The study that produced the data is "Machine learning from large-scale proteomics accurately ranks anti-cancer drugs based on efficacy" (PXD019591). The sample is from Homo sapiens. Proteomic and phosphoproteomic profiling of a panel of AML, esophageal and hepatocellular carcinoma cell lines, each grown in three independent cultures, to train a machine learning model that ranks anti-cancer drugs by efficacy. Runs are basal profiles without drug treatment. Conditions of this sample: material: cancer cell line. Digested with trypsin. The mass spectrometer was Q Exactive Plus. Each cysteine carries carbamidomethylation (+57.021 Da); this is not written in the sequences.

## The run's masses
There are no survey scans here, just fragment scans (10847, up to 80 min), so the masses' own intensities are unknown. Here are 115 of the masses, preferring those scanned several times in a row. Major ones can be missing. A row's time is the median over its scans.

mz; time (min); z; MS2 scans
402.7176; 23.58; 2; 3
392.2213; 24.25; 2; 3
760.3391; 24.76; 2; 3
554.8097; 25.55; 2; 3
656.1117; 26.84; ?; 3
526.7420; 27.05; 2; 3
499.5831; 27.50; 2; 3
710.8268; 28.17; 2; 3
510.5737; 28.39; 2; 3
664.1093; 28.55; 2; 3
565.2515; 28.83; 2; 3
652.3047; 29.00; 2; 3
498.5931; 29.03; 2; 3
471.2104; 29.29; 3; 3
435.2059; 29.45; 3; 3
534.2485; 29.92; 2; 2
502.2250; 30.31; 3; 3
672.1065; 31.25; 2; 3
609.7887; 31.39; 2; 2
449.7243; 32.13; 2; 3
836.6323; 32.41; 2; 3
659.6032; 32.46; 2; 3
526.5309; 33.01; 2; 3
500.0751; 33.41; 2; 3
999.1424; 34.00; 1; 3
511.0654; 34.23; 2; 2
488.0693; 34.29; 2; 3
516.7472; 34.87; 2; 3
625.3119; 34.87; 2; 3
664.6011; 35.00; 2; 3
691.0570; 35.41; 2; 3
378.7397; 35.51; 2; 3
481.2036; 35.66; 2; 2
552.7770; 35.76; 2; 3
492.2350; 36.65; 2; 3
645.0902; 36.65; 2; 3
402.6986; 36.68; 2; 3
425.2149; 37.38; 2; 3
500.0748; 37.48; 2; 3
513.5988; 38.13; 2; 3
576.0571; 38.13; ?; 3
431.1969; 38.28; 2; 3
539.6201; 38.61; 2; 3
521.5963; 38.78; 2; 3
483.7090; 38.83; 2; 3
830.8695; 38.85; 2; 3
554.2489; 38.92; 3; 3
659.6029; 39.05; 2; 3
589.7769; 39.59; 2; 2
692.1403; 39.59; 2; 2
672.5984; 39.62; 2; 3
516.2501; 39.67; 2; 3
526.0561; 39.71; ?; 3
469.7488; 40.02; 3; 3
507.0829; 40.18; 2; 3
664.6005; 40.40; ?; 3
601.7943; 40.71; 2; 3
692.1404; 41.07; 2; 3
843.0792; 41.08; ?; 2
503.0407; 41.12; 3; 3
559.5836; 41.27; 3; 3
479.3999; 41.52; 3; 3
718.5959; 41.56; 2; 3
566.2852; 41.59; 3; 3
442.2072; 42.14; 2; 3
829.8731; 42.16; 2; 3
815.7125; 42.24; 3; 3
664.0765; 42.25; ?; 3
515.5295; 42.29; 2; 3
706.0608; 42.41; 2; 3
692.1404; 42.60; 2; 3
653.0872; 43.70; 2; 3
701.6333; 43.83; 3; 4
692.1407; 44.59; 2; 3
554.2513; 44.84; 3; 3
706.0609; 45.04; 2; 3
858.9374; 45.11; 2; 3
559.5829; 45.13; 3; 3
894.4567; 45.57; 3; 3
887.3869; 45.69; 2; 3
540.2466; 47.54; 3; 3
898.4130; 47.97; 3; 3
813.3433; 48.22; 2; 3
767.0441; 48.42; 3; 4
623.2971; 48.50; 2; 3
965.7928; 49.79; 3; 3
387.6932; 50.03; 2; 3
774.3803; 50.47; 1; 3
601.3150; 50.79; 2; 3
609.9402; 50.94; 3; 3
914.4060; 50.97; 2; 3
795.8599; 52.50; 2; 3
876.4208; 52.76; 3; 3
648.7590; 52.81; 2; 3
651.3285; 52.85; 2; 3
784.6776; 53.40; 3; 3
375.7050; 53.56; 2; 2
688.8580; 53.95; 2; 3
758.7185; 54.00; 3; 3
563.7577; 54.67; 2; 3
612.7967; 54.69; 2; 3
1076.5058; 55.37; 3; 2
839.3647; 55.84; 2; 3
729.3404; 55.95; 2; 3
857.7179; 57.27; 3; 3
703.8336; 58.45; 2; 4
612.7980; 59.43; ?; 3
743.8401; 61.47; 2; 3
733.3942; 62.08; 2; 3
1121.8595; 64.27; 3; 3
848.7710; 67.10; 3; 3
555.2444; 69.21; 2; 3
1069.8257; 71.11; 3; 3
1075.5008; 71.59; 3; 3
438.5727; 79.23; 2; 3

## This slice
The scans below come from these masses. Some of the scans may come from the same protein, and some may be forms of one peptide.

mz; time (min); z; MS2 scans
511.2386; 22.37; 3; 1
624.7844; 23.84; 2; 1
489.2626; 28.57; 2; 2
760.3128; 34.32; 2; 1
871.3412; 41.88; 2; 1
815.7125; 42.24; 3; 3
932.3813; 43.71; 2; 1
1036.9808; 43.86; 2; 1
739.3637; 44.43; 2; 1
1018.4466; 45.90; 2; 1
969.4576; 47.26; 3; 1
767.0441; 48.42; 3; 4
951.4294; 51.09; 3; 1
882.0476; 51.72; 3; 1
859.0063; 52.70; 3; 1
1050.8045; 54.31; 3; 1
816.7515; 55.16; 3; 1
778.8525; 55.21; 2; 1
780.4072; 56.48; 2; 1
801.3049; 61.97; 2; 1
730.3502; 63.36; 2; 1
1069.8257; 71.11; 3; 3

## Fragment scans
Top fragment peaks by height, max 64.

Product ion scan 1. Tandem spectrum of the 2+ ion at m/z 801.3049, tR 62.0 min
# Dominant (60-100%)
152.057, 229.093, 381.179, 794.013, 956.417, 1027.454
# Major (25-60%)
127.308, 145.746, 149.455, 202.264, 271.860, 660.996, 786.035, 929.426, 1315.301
Annotated peaks: 381.179 [y3+], 229.093 [b2+], 956.417 [y8-H3PO4+], 1027.454 [y9-H3PO4+]
Interpretation: NNM(ox)TAS(ph)MFDLSM(ox)K, probability 85%
Source protein: Rab11 family-interacting protein 1 (RAB11FIP1, Q6WKZ4) (or a close relative)

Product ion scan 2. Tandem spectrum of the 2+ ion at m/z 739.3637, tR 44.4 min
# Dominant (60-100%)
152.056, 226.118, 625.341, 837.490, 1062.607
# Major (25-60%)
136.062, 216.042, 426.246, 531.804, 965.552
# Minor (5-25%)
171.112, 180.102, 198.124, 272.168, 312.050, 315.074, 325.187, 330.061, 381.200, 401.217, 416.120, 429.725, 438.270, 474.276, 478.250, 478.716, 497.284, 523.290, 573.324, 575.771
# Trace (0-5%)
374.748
Annotated peaks: 272.168 [y2+], 426.246 [y4+], 497.284 [y5+], 625.341 [y6+], 837.490 [y8+], 965.552 [y9+], 1062.607 [y10+], 531.804 [y10++], 416.120 [b3+], 523.290 [y10-NH3++], 573.324 [y11-H3PO4++], 198.124 [int(PQ-CO)], 226.118 [int(PQ)], 325.187 [int(PQV)], 438.270 [int(PQVI)]
Interpretation: YAT(ph)PQVIQAPGPR, probability 55%; else Y(ph)ATPQVIQAPGPR, probability 45%
Localization is not certain.
Source protein: Activated CDC42 kinase 1 (TNK2, Q07912)

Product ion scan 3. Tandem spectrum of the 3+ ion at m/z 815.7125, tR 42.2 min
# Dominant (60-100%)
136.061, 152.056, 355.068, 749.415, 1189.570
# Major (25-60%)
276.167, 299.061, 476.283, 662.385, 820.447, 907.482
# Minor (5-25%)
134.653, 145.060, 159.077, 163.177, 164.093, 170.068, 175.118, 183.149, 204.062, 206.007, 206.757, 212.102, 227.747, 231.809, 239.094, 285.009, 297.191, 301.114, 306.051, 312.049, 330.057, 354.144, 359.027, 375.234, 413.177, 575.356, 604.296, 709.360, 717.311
Annotated peaks: 175.118 [y1+], 276.167 [y2+], 375.234 [y3+], 476.283 [y4+], 575.356 [y5+], 662.385 [y6+], 749.415 [y7+], 820.447 [y8+], 907.482 [y9+], 159.077 [b2+], 717.311 [b9+], 604.296 [y13-H3PO4++], 709.360 [y15-H3PO4++], 212.102 [b3-H2O+]
Interpretation: ASASGSGAQVGGPISS(ph)GSSASSVTVTR, probability 50%; else ASASGSGAQVGGPIS(ph)SGSSASSVTVTR, probability 35%; else ASASGSGAQVGGPISSGS(ph)SASSVTVTR, probability 15%
Localization is not certain.
Source protein: Prelamin-A/C (LMNA, P02545)

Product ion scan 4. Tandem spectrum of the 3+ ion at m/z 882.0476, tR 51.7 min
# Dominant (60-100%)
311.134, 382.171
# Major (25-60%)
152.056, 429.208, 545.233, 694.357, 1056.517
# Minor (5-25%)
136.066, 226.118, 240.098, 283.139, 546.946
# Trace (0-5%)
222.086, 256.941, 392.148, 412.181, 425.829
Annotated peaks: 429.208 [y4+], 694.357 [y7+], 1056.517 [y10+], 240.098 [b2+], 311.134 [b3+], 382.171 [b4+], 545.233 [b5+], 412.181 [y4-NH3+], 222.086 [b2-H2O+], 283.139 [a3+], 226.118 [int(PQ)]
Interpretation: (pyro)-QQAAYYAQTS(ph)PQGMPQHPPAPQGQ, probability 75%; else (pyro)-QQAAYYAQT(ph)SPQGMPQHPPAPQGQ, probability 10%
Localization is not certain.
Source protein: Far upstream element-binding protein 1 (FUBP1, Q96AE4)

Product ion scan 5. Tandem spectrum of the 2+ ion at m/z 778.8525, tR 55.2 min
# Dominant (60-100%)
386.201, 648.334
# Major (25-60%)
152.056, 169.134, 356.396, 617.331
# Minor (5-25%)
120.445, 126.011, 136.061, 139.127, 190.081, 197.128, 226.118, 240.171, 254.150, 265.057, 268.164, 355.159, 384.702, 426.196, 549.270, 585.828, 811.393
Annotated peaks: 190.081 [y2+], 386.201 [y4+], 811.393 [y8+], 265.057 [b2+], 549.270 [b6-H3PO4+], 648.334 [b7-H3PO4+], 254.150 [int(PVG)], 268.164 [int(PGI)], 355.159 [int(PQE)], 426.196 [int(PQEA)]
Interpretation: S(ph)PDPGIVPQEAPVGN, probability 85%
Source protein: Protein transport protein Sec16A (SEC16A, O15027)

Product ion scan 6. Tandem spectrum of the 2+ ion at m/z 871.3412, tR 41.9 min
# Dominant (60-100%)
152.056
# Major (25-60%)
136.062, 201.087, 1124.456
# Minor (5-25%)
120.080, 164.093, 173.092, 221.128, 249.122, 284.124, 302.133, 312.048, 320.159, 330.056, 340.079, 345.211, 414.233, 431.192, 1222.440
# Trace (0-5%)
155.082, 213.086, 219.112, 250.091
Annotated peaks: 345.211 [y3+], 1222.440 [y10+], 201.087 [b2+], 302.133 [b3+], 414.233 [y4-H3PO4+], 1124.456 [y10-H3PO4+], 284.124 [b3-H2O+], 431.192 [b4-H2O+], 173.092 [a2+], 219.112 [int(FA)], 221.128 [int(TF-CO)], 249.122 [int(TF)], 320.159 [int(TFA)], 120.080 [Imm-F]
Interpretation: AETFAGYDCTNS(ph)PTK, probability 85%
Source protein: Rho guanine nucleotide exchange factor 18 (ARHGEF18, Q6ZSZ5)

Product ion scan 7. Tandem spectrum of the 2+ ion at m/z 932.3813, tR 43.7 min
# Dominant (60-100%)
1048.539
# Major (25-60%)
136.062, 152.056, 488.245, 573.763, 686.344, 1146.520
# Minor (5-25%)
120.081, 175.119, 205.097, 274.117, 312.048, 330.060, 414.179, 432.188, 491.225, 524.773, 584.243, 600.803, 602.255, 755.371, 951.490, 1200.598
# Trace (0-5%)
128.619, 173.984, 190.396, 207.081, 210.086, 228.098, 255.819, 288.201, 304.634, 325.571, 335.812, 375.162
Annotated peaks: 175.119 [y1+], 488.245 [y4+], 686.344 [y6+], 1146.520 [y10+], 573.763 [y10++], 205.097 [b2+], 755.371 [y7-H3PO4+], 951.490 [y9-H3PO4+], 1048.539 [y10-H3PO4+], 524.773 [y10-H3PO4++], 274.117 [b3-H3PO4+], 375.162 [b4-H3PO4+], 432.188 [b5-H3PO4+], 120.081 [Imm-F]
Interpretation: FGS(ph)TGSTPPVS(ph)PTPSER, probability 60%; else FGST(ph)GSTPPVS(ph)PTPSER, probability 25%; else FGSTGS(ph)TPPVS(ph)PTPSER, probability 10%
Localization is not certain.
Source protein: Myocardin-related transcription factor A (MRTFA, Q969V6)

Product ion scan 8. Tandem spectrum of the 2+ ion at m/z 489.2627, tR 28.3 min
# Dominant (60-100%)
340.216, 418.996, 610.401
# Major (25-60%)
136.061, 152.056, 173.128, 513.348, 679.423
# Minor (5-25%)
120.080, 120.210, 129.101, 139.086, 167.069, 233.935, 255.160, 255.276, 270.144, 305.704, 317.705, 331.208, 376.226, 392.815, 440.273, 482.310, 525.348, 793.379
Annotated peaks: 513.348 [y4+], 610.401 [y5+], 305.704 [y5++], 129.101 [y1-H2O+], 679.423 [y6-H3PO4+], 340.216 [y6-H3PO4++], 270.144 [b3-H3PO4+], 173.128 [a2+], 440.273 [prec-H3PO4++]
Interpretation: TVS(ph)PPIRK, probability 90%
Source protein: LIM domain and actin-binding protein 1 (LIMA1, Q9UHB6)

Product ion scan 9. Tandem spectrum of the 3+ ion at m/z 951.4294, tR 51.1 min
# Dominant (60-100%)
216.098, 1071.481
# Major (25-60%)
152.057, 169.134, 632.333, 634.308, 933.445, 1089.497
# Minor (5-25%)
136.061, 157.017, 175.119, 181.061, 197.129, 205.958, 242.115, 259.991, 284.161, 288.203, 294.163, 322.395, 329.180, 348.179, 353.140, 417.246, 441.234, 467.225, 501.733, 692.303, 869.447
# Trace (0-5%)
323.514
Annotated peaks: 175.119 [y1+], 288.203 [y2+], 417.246 [y3+], 632.333 [y5+], 933.445 [y8+], 467.225 [y8++], 692.303 [y12++], 216.098 [b2+], 329.180 [b3+], 869.447 [y8-CH4SO+], 501.733 [y9-H3PO4++], 1089.497 [y10-H3PO4+], 169.134 [int(PV-CO)], 197.129 [int(PV)], 284.161 [int(PVS)], 441.234 [int(PTLE)]
Interpretation: SQLPTLEQDGGTQNPVSS(ph)PGM(ox)SQELR, probability 80%; else SQLPTLEQDGGTQNPVS(ph)SPGM(ox)SQELR, probability 10%
Localization is not certain.
Source protein: Transcriptional coactivator YAP1 (YAP1, P46937)

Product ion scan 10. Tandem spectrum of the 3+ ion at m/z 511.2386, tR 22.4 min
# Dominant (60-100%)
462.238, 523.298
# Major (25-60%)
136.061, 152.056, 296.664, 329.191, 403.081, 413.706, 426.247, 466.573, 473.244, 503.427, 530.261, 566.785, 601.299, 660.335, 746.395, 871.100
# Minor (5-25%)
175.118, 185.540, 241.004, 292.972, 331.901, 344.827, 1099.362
Annotated peaks: 175.118 [y1+], 329.191 [y3+], 426.247 [y4+], 523.298 [y5+], 530.261 [b6+], 601.299 [b7+], 296.664 [y6-H3PO4++], 746.395 [y8-H3PO4+]
Interpretation: RGSSAAASPGS(ph)PPPGR, probability 90%; else RGSSAAAS(ph)PGSPPPGR, probability 5%
Localization is not certain.
Source protein: Serine/threonine-protein kinase 32C (STK32C, Q86UX6)

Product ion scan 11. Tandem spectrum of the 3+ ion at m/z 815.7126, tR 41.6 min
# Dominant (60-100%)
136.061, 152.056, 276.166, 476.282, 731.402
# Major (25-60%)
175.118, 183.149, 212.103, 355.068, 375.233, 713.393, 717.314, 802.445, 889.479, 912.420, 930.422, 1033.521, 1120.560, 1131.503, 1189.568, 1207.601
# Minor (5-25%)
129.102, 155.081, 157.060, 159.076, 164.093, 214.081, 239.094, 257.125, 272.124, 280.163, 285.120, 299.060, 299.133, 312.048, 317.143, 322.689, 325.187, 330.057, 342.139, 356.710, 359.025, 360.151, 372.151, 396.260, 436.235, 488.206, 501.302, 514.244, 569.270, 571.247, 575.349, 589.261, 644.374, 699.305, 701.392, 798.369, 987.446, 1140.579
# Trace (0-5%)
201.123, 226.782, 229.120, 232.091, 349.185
Annotated peaks: 175.118 [y1+], 276.166 [y2+], 375.233 [y3+], 476.282 [y4+], 575.349 [y5+], 987.446 [y9+], 1131.503 [y11+], 159.076 [b2+], 317.143 [b4+], 589.261 [b8+], 717.314 [b9+], 930.422 [b12+], 644.374 [y6-H3PO4+], 322.689 [y6-H3PO4++], 731.402 [y7-H3PO4+], 802.445 [y8-H3PO4+], 889.479 [y9-H3PO4+], 1033.521 [y11-H3PO4+], 1120.560 [y12-H3PO4+], 212.103 [b3-H2O+], 299.133 [b4-H2O+], 571.247 [b8-H2O+], 699.305 [b9-H2O+], 798.369 [b10-H2O+], 912.420 [b12-H2O+], 155.081 [int(GP)], 201.123 [int(IS)], 214.081 [int(SGS-H2O)], 232.091 [int(SGS)], 257.125 [int(GAQ)], 325.187 [int(GGPI)]
Interpretation: ASASGSGAQVGGPISSGSSASS(ph)VTVTR, probability 90%; else ASASGSGAQVGGPISSGSSAS(ph)SVTVTR, probability 5%
Localization is not certain.
Source protein: Prelamin-A/C (LMNA, P02545)

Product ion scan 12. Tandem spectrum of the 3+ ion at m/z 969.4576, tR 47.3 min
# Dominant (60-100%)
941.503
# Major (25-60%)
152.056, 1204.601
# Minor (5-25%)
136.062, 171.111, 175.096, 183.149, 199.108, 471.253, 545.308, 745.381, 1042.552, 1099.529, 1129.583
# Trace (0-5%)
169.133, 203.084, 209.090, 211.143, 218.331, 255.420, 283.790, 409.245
Annotated peaks: 545.308 [y4+], 745.381 [y6+], 941.503 [y8+], 471.253 [y8++], 1042.552 [y9+], 1129.583 [y10+], 203.084 [b2+], 1099.529 [y21-H3PO4++], 1204.601 [y23-H3PO4++], 171.111 [int(VA)], 183.149 [int(PI-CO)], 199.108 [int(PT)], 211.143 [int(PI)], 409.245 [int(PTPI)]
Interpretation: MAPTPIPTRS(ph)PSDSSTASTPVAEQIER, probability 45%; else MAPTPIPTRSPSDSS(ph)TASTPVAEQIER, probability 10%; else MAPTPIPTRSPSDS(ph)STASTPVAEQIER, probability 10%; else MAPTPIPTRSPS(ph)DSSTASTPVAEQIER, probability 10%
Localization is not certain.
Source protein: Drebrin (DBN1, Q16643), if the peptide is right

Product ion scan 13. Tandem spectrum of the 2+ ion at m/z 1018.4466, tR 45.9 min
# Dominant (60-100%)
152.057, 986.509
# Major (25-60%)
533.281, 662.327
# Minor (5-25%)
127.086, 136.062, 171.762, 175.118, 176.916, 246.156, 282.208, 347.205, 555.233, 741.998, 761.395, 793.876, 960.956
Annotated peaks: 175.118 [y1+], 246.156 [y2+], 347.205 [y3+], 533.281 [y4+], 662.327 [y5+], 761.395 [y6+], 986.509 [y8+], 127.086 [a2+]
Interpretation: GPSAGGGPGSGTS(ph)PQVEWTAR, probability 65%; else GPSAGGGPGS(ph)GTSPQVEWTAR, probability 15%; else GPSAGGGPGSGT(ph)SPQVEWTAR, probability 5%; else GPS(ph)AGGGPGSGTSPQVEWTAR, probability 5%
Localization is not certain.
Source protein: Myosin-14 (MYH14, Q7Z406)

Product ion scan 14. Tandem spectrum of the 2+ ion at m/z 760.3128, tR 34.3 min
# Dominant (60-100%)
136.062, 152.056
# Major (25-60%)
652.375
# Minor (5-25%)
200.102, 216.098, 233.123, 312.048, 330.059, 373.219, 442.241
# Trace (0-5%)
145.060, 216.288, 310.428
Annotated peaks: 373.219 [y3+], 145.060 [b2+], 216.098 [b3+], 442.241 [y4-H3PO4+], 652.375 [y6-H3PO4+]
Interpretation: SGAQAS(ph)STPLS(ph)PTR, probability 55%; else SGAQASS(ph)TPLS(ph)PTR, probability 15%; else SGAQASST(ph)PLS(ph)PTR, probability 15%
Localization is not certain.
Source protein: Prelamin-A/C (LMNA, P02545)

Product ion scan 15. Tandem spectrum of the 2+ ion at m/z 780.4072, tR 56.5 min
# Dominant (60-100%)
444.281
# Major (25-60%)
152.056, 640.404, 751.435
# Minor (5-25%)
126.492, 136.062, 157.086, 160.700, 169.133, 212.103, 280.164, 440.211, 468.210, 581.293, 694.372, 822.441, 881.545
Annotated peaks: 444.281 [y4+], 640.404 [y6+], 881.545 [y8+], 751.435 [y7-NH3+], 468.210 [b5-H3PO4+], 581.293 [b6-H3PO4+], 694.372 [b7-H3PO4+], 822.441 [b8-H3PO4+]
Interpretation: SDVS(ph)PIIQPVPSIK, probability 85%; else S(ph)DVSPIIQPVPSIK, probability 5%
Localization is not certain.
Source protein: Ubiquitin carboxyl-terminal hydrolase 8 (USP8, P40818)

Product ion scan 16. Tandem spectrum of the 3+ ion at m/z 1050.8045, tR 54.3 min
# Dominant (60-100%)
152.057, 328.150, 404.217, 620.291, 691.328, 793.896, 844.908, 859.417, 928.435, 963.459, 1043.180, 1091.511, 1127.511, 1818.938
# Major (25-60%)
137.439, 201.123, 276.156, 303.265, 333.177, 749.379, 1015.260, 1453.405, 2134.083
Annotated peaks: 276.156 [y2+], 333.177 [y3+], 404.217 [y4+], 620.291 [y6+], 691.328 [y7+], 859.417 [y9+], 1127.511 [b11+], 928.435 [y10-H3PO4+], 963.459 [y19-H3PO4++], 201.123 [a2+], 328.150 [int(PTE)]
Interpretation: VEGSPTEEANLPTELQDNSLS(ph)PAASEAGEK, probability 90%
Source protein: Lipopolysaccharide-responsive and beige-like anchor protein (LRBA, P50851)

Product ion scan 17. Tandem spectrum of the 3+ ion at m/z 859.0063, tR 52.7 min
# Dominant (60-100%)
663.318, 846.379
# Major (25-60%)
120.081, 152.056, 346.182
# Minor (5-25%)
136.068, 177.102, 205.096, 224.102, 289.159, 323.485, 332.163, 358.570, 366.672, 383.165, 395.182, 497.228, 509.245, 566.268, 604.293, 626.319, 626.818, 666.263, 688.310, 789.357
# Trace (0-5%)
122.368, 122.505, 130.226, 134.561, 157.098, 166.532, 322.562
Annotated peaks: 289.159 [y3+], 346.182 [y4+], 509.245 [y5+], 566.268 [y6+], 663.318 [y7+], 332.163 [y7++], 205.096 [b2+], 366.672 [y8-H3PO4++], 789.357 [y9-H3PO4+], 395.182 [y9-H3PO4++], 846.379 [y10-H3PO4+], 497.228 [y11-H3PO4++], 688.310 [y16-H3PO4++], 177.102 [a2+], 383.165 [int(PGGGN)], 120.081 [Imm-F]
Interpretation: GFGDGYNGYGGGPGGGNFGGS(ph)PGYGGGR, probability 90%
Source protein: Heterogeneous nuclear ribonucleoproteins A2/B1 (HNRNPA2B1, P22626)

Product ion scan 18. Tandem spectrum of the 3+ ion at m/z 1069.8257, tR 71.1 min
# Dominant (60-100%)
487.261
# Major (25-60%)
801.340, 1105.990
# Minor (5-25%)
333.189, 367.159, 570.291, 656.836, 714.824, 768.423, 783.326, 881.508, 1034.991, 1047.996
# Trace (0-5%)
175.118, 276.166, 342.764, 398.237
Annotated peaks: 175.118 [y1+], 276.166 [y2+], 333.189 [y3+], 487.261 [y5+], 714.824 [y14++], 768.423 [b8+], 881.508 [b9+], 570.291 [y6-H3PO4+], 367.159 [int(PPGD)], 398.237 [int(GVQL)]
Interpretation: VVLGDGVQLPPGDYSTT(ph)PGGTLFSTT(ph)PGGTR, probability 45%; else VVLGDGVQLPPGDYS(ph)TTPGGTLFSTT(ph)PGGTR, probability 10%; else VVLGDGVQLPPGDYST(ph)TPGGTLFSTT(ph)PGGTR, probability 10%; else VVLGDGVQLPPGDYSTT(ph)PGGTLFS(ph)TTPGGTR, probability 5%
Localization is not certain.
Source protein: Eukaryotic translation initiation factor 4E-binding protein 1 (EIF4EBP1, Q13541), if the peptide is right

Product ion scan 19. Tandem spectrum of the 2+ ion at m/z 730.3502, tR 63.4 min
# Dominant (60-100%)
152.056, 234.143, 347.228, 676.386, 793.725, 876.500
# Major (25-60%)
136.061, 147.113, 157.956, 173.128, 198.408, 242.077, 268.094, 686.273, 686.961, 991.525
Annotated peaks: 147.113 [y1+], 234.143 [y2+], 347.228 [y3+], 676.386 [y6+], 876.500 [y8+], 991.525 [y9+]
Interpretation: LS(ph)STDSLESLLSK, probability 75%; else LSS(ph)TDSLESLLSK, probability 25%
Localization is not certain.
Source protein: Isoform 2 of HBS1-like protein (HBS1L, Q9Y450-2)

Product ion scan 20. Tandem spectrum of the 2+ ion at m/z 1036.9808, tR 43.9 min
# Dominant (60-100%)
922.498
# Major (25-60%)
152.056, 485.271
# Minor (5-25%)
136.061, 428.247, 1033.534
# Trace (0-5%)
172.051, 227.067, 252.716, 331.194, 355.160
Annotated peaks: 331.194 [y3+], 428.247 [y4+], 485.271 [y5+], 922.498 [y10+], 1033.534 [y11-NH3+]
Interpretation: ALSGTS(ph)PDDVQPGPSVGPPSK, probability 50%; else ALSGT(ph)SPDDVQPGPSVGPPSK, probability 5%
Localization is not certain.
Source protein: Nitric oxide synthase-interacting protein (NOSIP, Q9Y314), if the peptide is right

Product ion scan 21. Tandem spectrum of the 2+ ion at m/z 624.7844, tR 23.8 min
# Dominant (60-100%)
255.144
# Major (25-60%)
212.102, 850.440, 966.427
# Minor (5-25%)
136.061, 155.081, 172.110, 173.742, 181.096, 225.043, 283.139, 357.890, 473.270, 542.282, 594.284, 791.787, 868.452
Annotated peaks: 473.270 [y4+], 966.427 [y9+], 155.081 [b2+], 212.102 [b3+], 283.139 [b4+], 868.452 [y9-H3PO4+], 255.144 [a4+]
Interpretation: GPGAPAASS(ph)PTQK, probability 80%; else GPGAPAAS(ph)SPTQK, probability 10%
Localization is not certain.
Source protein: Beta/gamma crystallin domain-containing protein 2 (CRYBG2, Q8N1P7)

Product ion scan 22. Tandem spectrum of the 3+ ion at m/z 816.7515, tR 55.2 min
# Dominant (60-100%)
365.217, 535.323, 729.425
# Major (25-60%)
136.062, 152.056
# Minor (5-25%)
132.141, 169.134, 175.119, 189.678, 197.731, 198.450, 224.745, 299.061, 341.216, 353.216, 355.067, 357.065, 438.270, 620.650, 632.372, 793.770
Annotated peaks: 341.216 [y3+], 438.270 [y4+], 535.323 [y5+], 632.372 [y6+], 729.425 [y7+], 365.217 [y7++]
Interpretation: TLSSPSLQTDGIAAT(ph)PVPPPPPPK, probability 40%; else TLSS(ph)PSLQTDGIAATPVPPPPPPK, probability 10%
Localization is not certain.
Source protein: Dedicator of cytokinesis protein 5 (DOCK5, Q9H7D0), if the peptide is right

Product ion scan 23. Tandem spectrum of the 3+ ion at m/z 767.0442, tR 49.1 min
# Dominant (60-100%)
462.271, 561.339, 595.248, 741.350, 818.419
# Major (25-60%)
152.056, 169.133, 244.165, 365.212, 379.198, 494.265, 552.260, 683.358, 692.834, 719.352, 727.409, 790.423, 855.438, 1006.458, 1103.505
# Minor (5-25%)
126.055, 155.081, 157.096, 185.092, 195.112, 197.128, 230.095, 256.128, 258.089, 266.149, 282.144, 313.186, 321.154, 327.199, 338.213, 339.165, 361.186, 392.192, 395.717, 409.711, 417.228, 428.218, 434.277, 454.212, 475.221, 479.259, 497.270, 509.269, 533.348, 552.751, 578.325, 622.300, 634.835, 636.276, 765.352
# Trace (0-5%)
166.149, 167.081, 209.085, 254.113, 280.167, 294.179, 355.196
Annotated peaks: 244.165 [y2+], 595.248 [y5+], 765.352 [y7+], 475.221 [y9++], 1006.458 [y10+], 1103.505 [y11+], 552.260 [y11++], 692.834 [y14++], 741.350 [y15++], 197.128 [b2+], 294.179 [b3+], 365.212 [b4+], 462.271 [b5+], 561.339 [b6+], 818.419 [b8+], 313.186 [y3-H3PO4+], 157.096 [y3-H3PO4++], 497.270 [y5-H3PO4+], 169.133 [a2+], 434.277 [a5+], 790.423 [a8+], 155.081 [int(PG)], 167.081 [int(PS-H2O)], 185.092 [int(PS)], 195.112 [int(PP)], 230.095 [int(PC-CO)], 256.128 [int(PSA)], 258.089 [int(PC)], 266.149 [int(PPA)], 282.144 [int(PPS)], 339.165 [int(PSPG)], 355.196 [int(PSAV)], 379.198 [int(PPPS)], 454.212 [int(PVPC)], 509.269 [int(PGPSAV)], 622.300 [int(PAPVPC)], 636.276 [int(PCPPPS)]
Interpretation: VPPAPVPCPPPSPGPSAVPSS(ph)PK, probability 95%
Source protein: BAG family molecular chaperone regulator 3 (BAG3, O95817)

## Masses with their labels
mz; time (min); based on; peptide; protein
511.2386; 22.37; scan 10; RGSSAAASPGS(ph)PPPGR (site uncertain); STK32C
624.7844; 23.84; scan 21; GPGAPAASS(ph)PTQK (site uncertain); CRYBG2
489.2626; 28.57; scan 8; TVS(ph)PPIRK; LIMA1
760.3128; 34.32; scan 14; SGAQAS(ph)STPLS(ph)PTR (site uncertain); LMNA
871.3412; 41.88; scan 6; AETFAGYDCTNS(ph)PTK; ARHGEF18
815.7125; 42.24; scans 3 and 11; ASASGSGAQVGGPISSGSSASS(ph)VTVTR (site uncertain); LMNA
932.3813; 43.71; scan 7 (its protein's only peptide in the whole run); FGS(ph)TGSTPPVS(ph)PTPSER (site uncertain); MRTFA (rests on one peptide)
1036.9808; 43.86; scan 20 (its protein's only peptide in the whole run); ALSGTS(ph)PDDVQPGPSVGPPSK (only a guess); NOSIP, if the peptide is right (rests on one peptide)
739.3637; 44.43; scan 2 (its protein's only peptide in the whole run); YAT(ph)PQVIQAPGPR (site uncertain); TNK2 (rests on one peptide)
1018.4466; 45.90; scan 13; GPSAGGGPGSGTS(ph)PQVEWTAR (site uncertain); MYH14
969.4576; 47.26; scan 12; MAPTPIPTRS(ph)PSDSSTASTPVAEQIER (only a guess); DBN1, if the peptide is right
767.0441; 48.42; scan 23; VPPAPVPCPPPSPGPSAVPSS(ph)PK; BAG3
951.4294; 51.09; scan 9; SQLPTLEQDGGTQNPVSS(ph)PGM(ox)SQELR (site uncertain); YAP1
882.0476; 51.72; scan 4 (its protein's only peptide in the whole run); (pyro)-QQAAYYAQTS(ph)PQGMPQHPPAPQGQ (site uncertain); FUBP1 (rests on one peptide)
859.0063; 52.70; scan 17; GFGDGYNGYGGGPGGGNFGGS(ph)PGYGGGR; HNRNPA2B1
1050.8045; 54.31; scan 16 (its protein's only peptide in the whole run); VEGSPTEEANLPTELQDNSLS(ph)PAASEAGEK; LRBA (rests on one peptide)
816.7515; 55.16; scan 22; TLSSPSLQTDGIAAT(ph)PVPPPPPPK (only a guess); DOCK5, if the peptide is right
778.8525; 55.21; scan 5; S(ph)PDPGIVPQEAPVGN; SEC16A
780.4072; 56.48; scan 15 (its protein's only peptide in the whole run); SDVS(ph)PIIQPVPSIK (site uncertain); USP8 (rests on one peptide)
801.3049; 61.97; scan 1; NNM(ox)TAS(ph)MFDLSM(ox)K; RAB11FIP1 (or a close relative)
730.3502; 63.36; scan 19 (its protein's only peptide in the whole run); LS(ph)STDSLESLLSK (site uncertain); HBS1L (rests on one peptide)
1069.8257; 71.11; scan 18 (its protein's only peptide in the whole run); VVLGDGVQLPPGDYSTT(ph)PGGTLFSTT(ph)PGGTR (only a guess); EIF4EBP1, if the peptide is right (rests on one peptide)

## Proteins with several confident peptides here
- Scans 3, 11 and 14: 2 peptides of Prelamin-A/C (LMNA, P02545). These scans cover residues 12-25 and 598-624 of its 664 residues.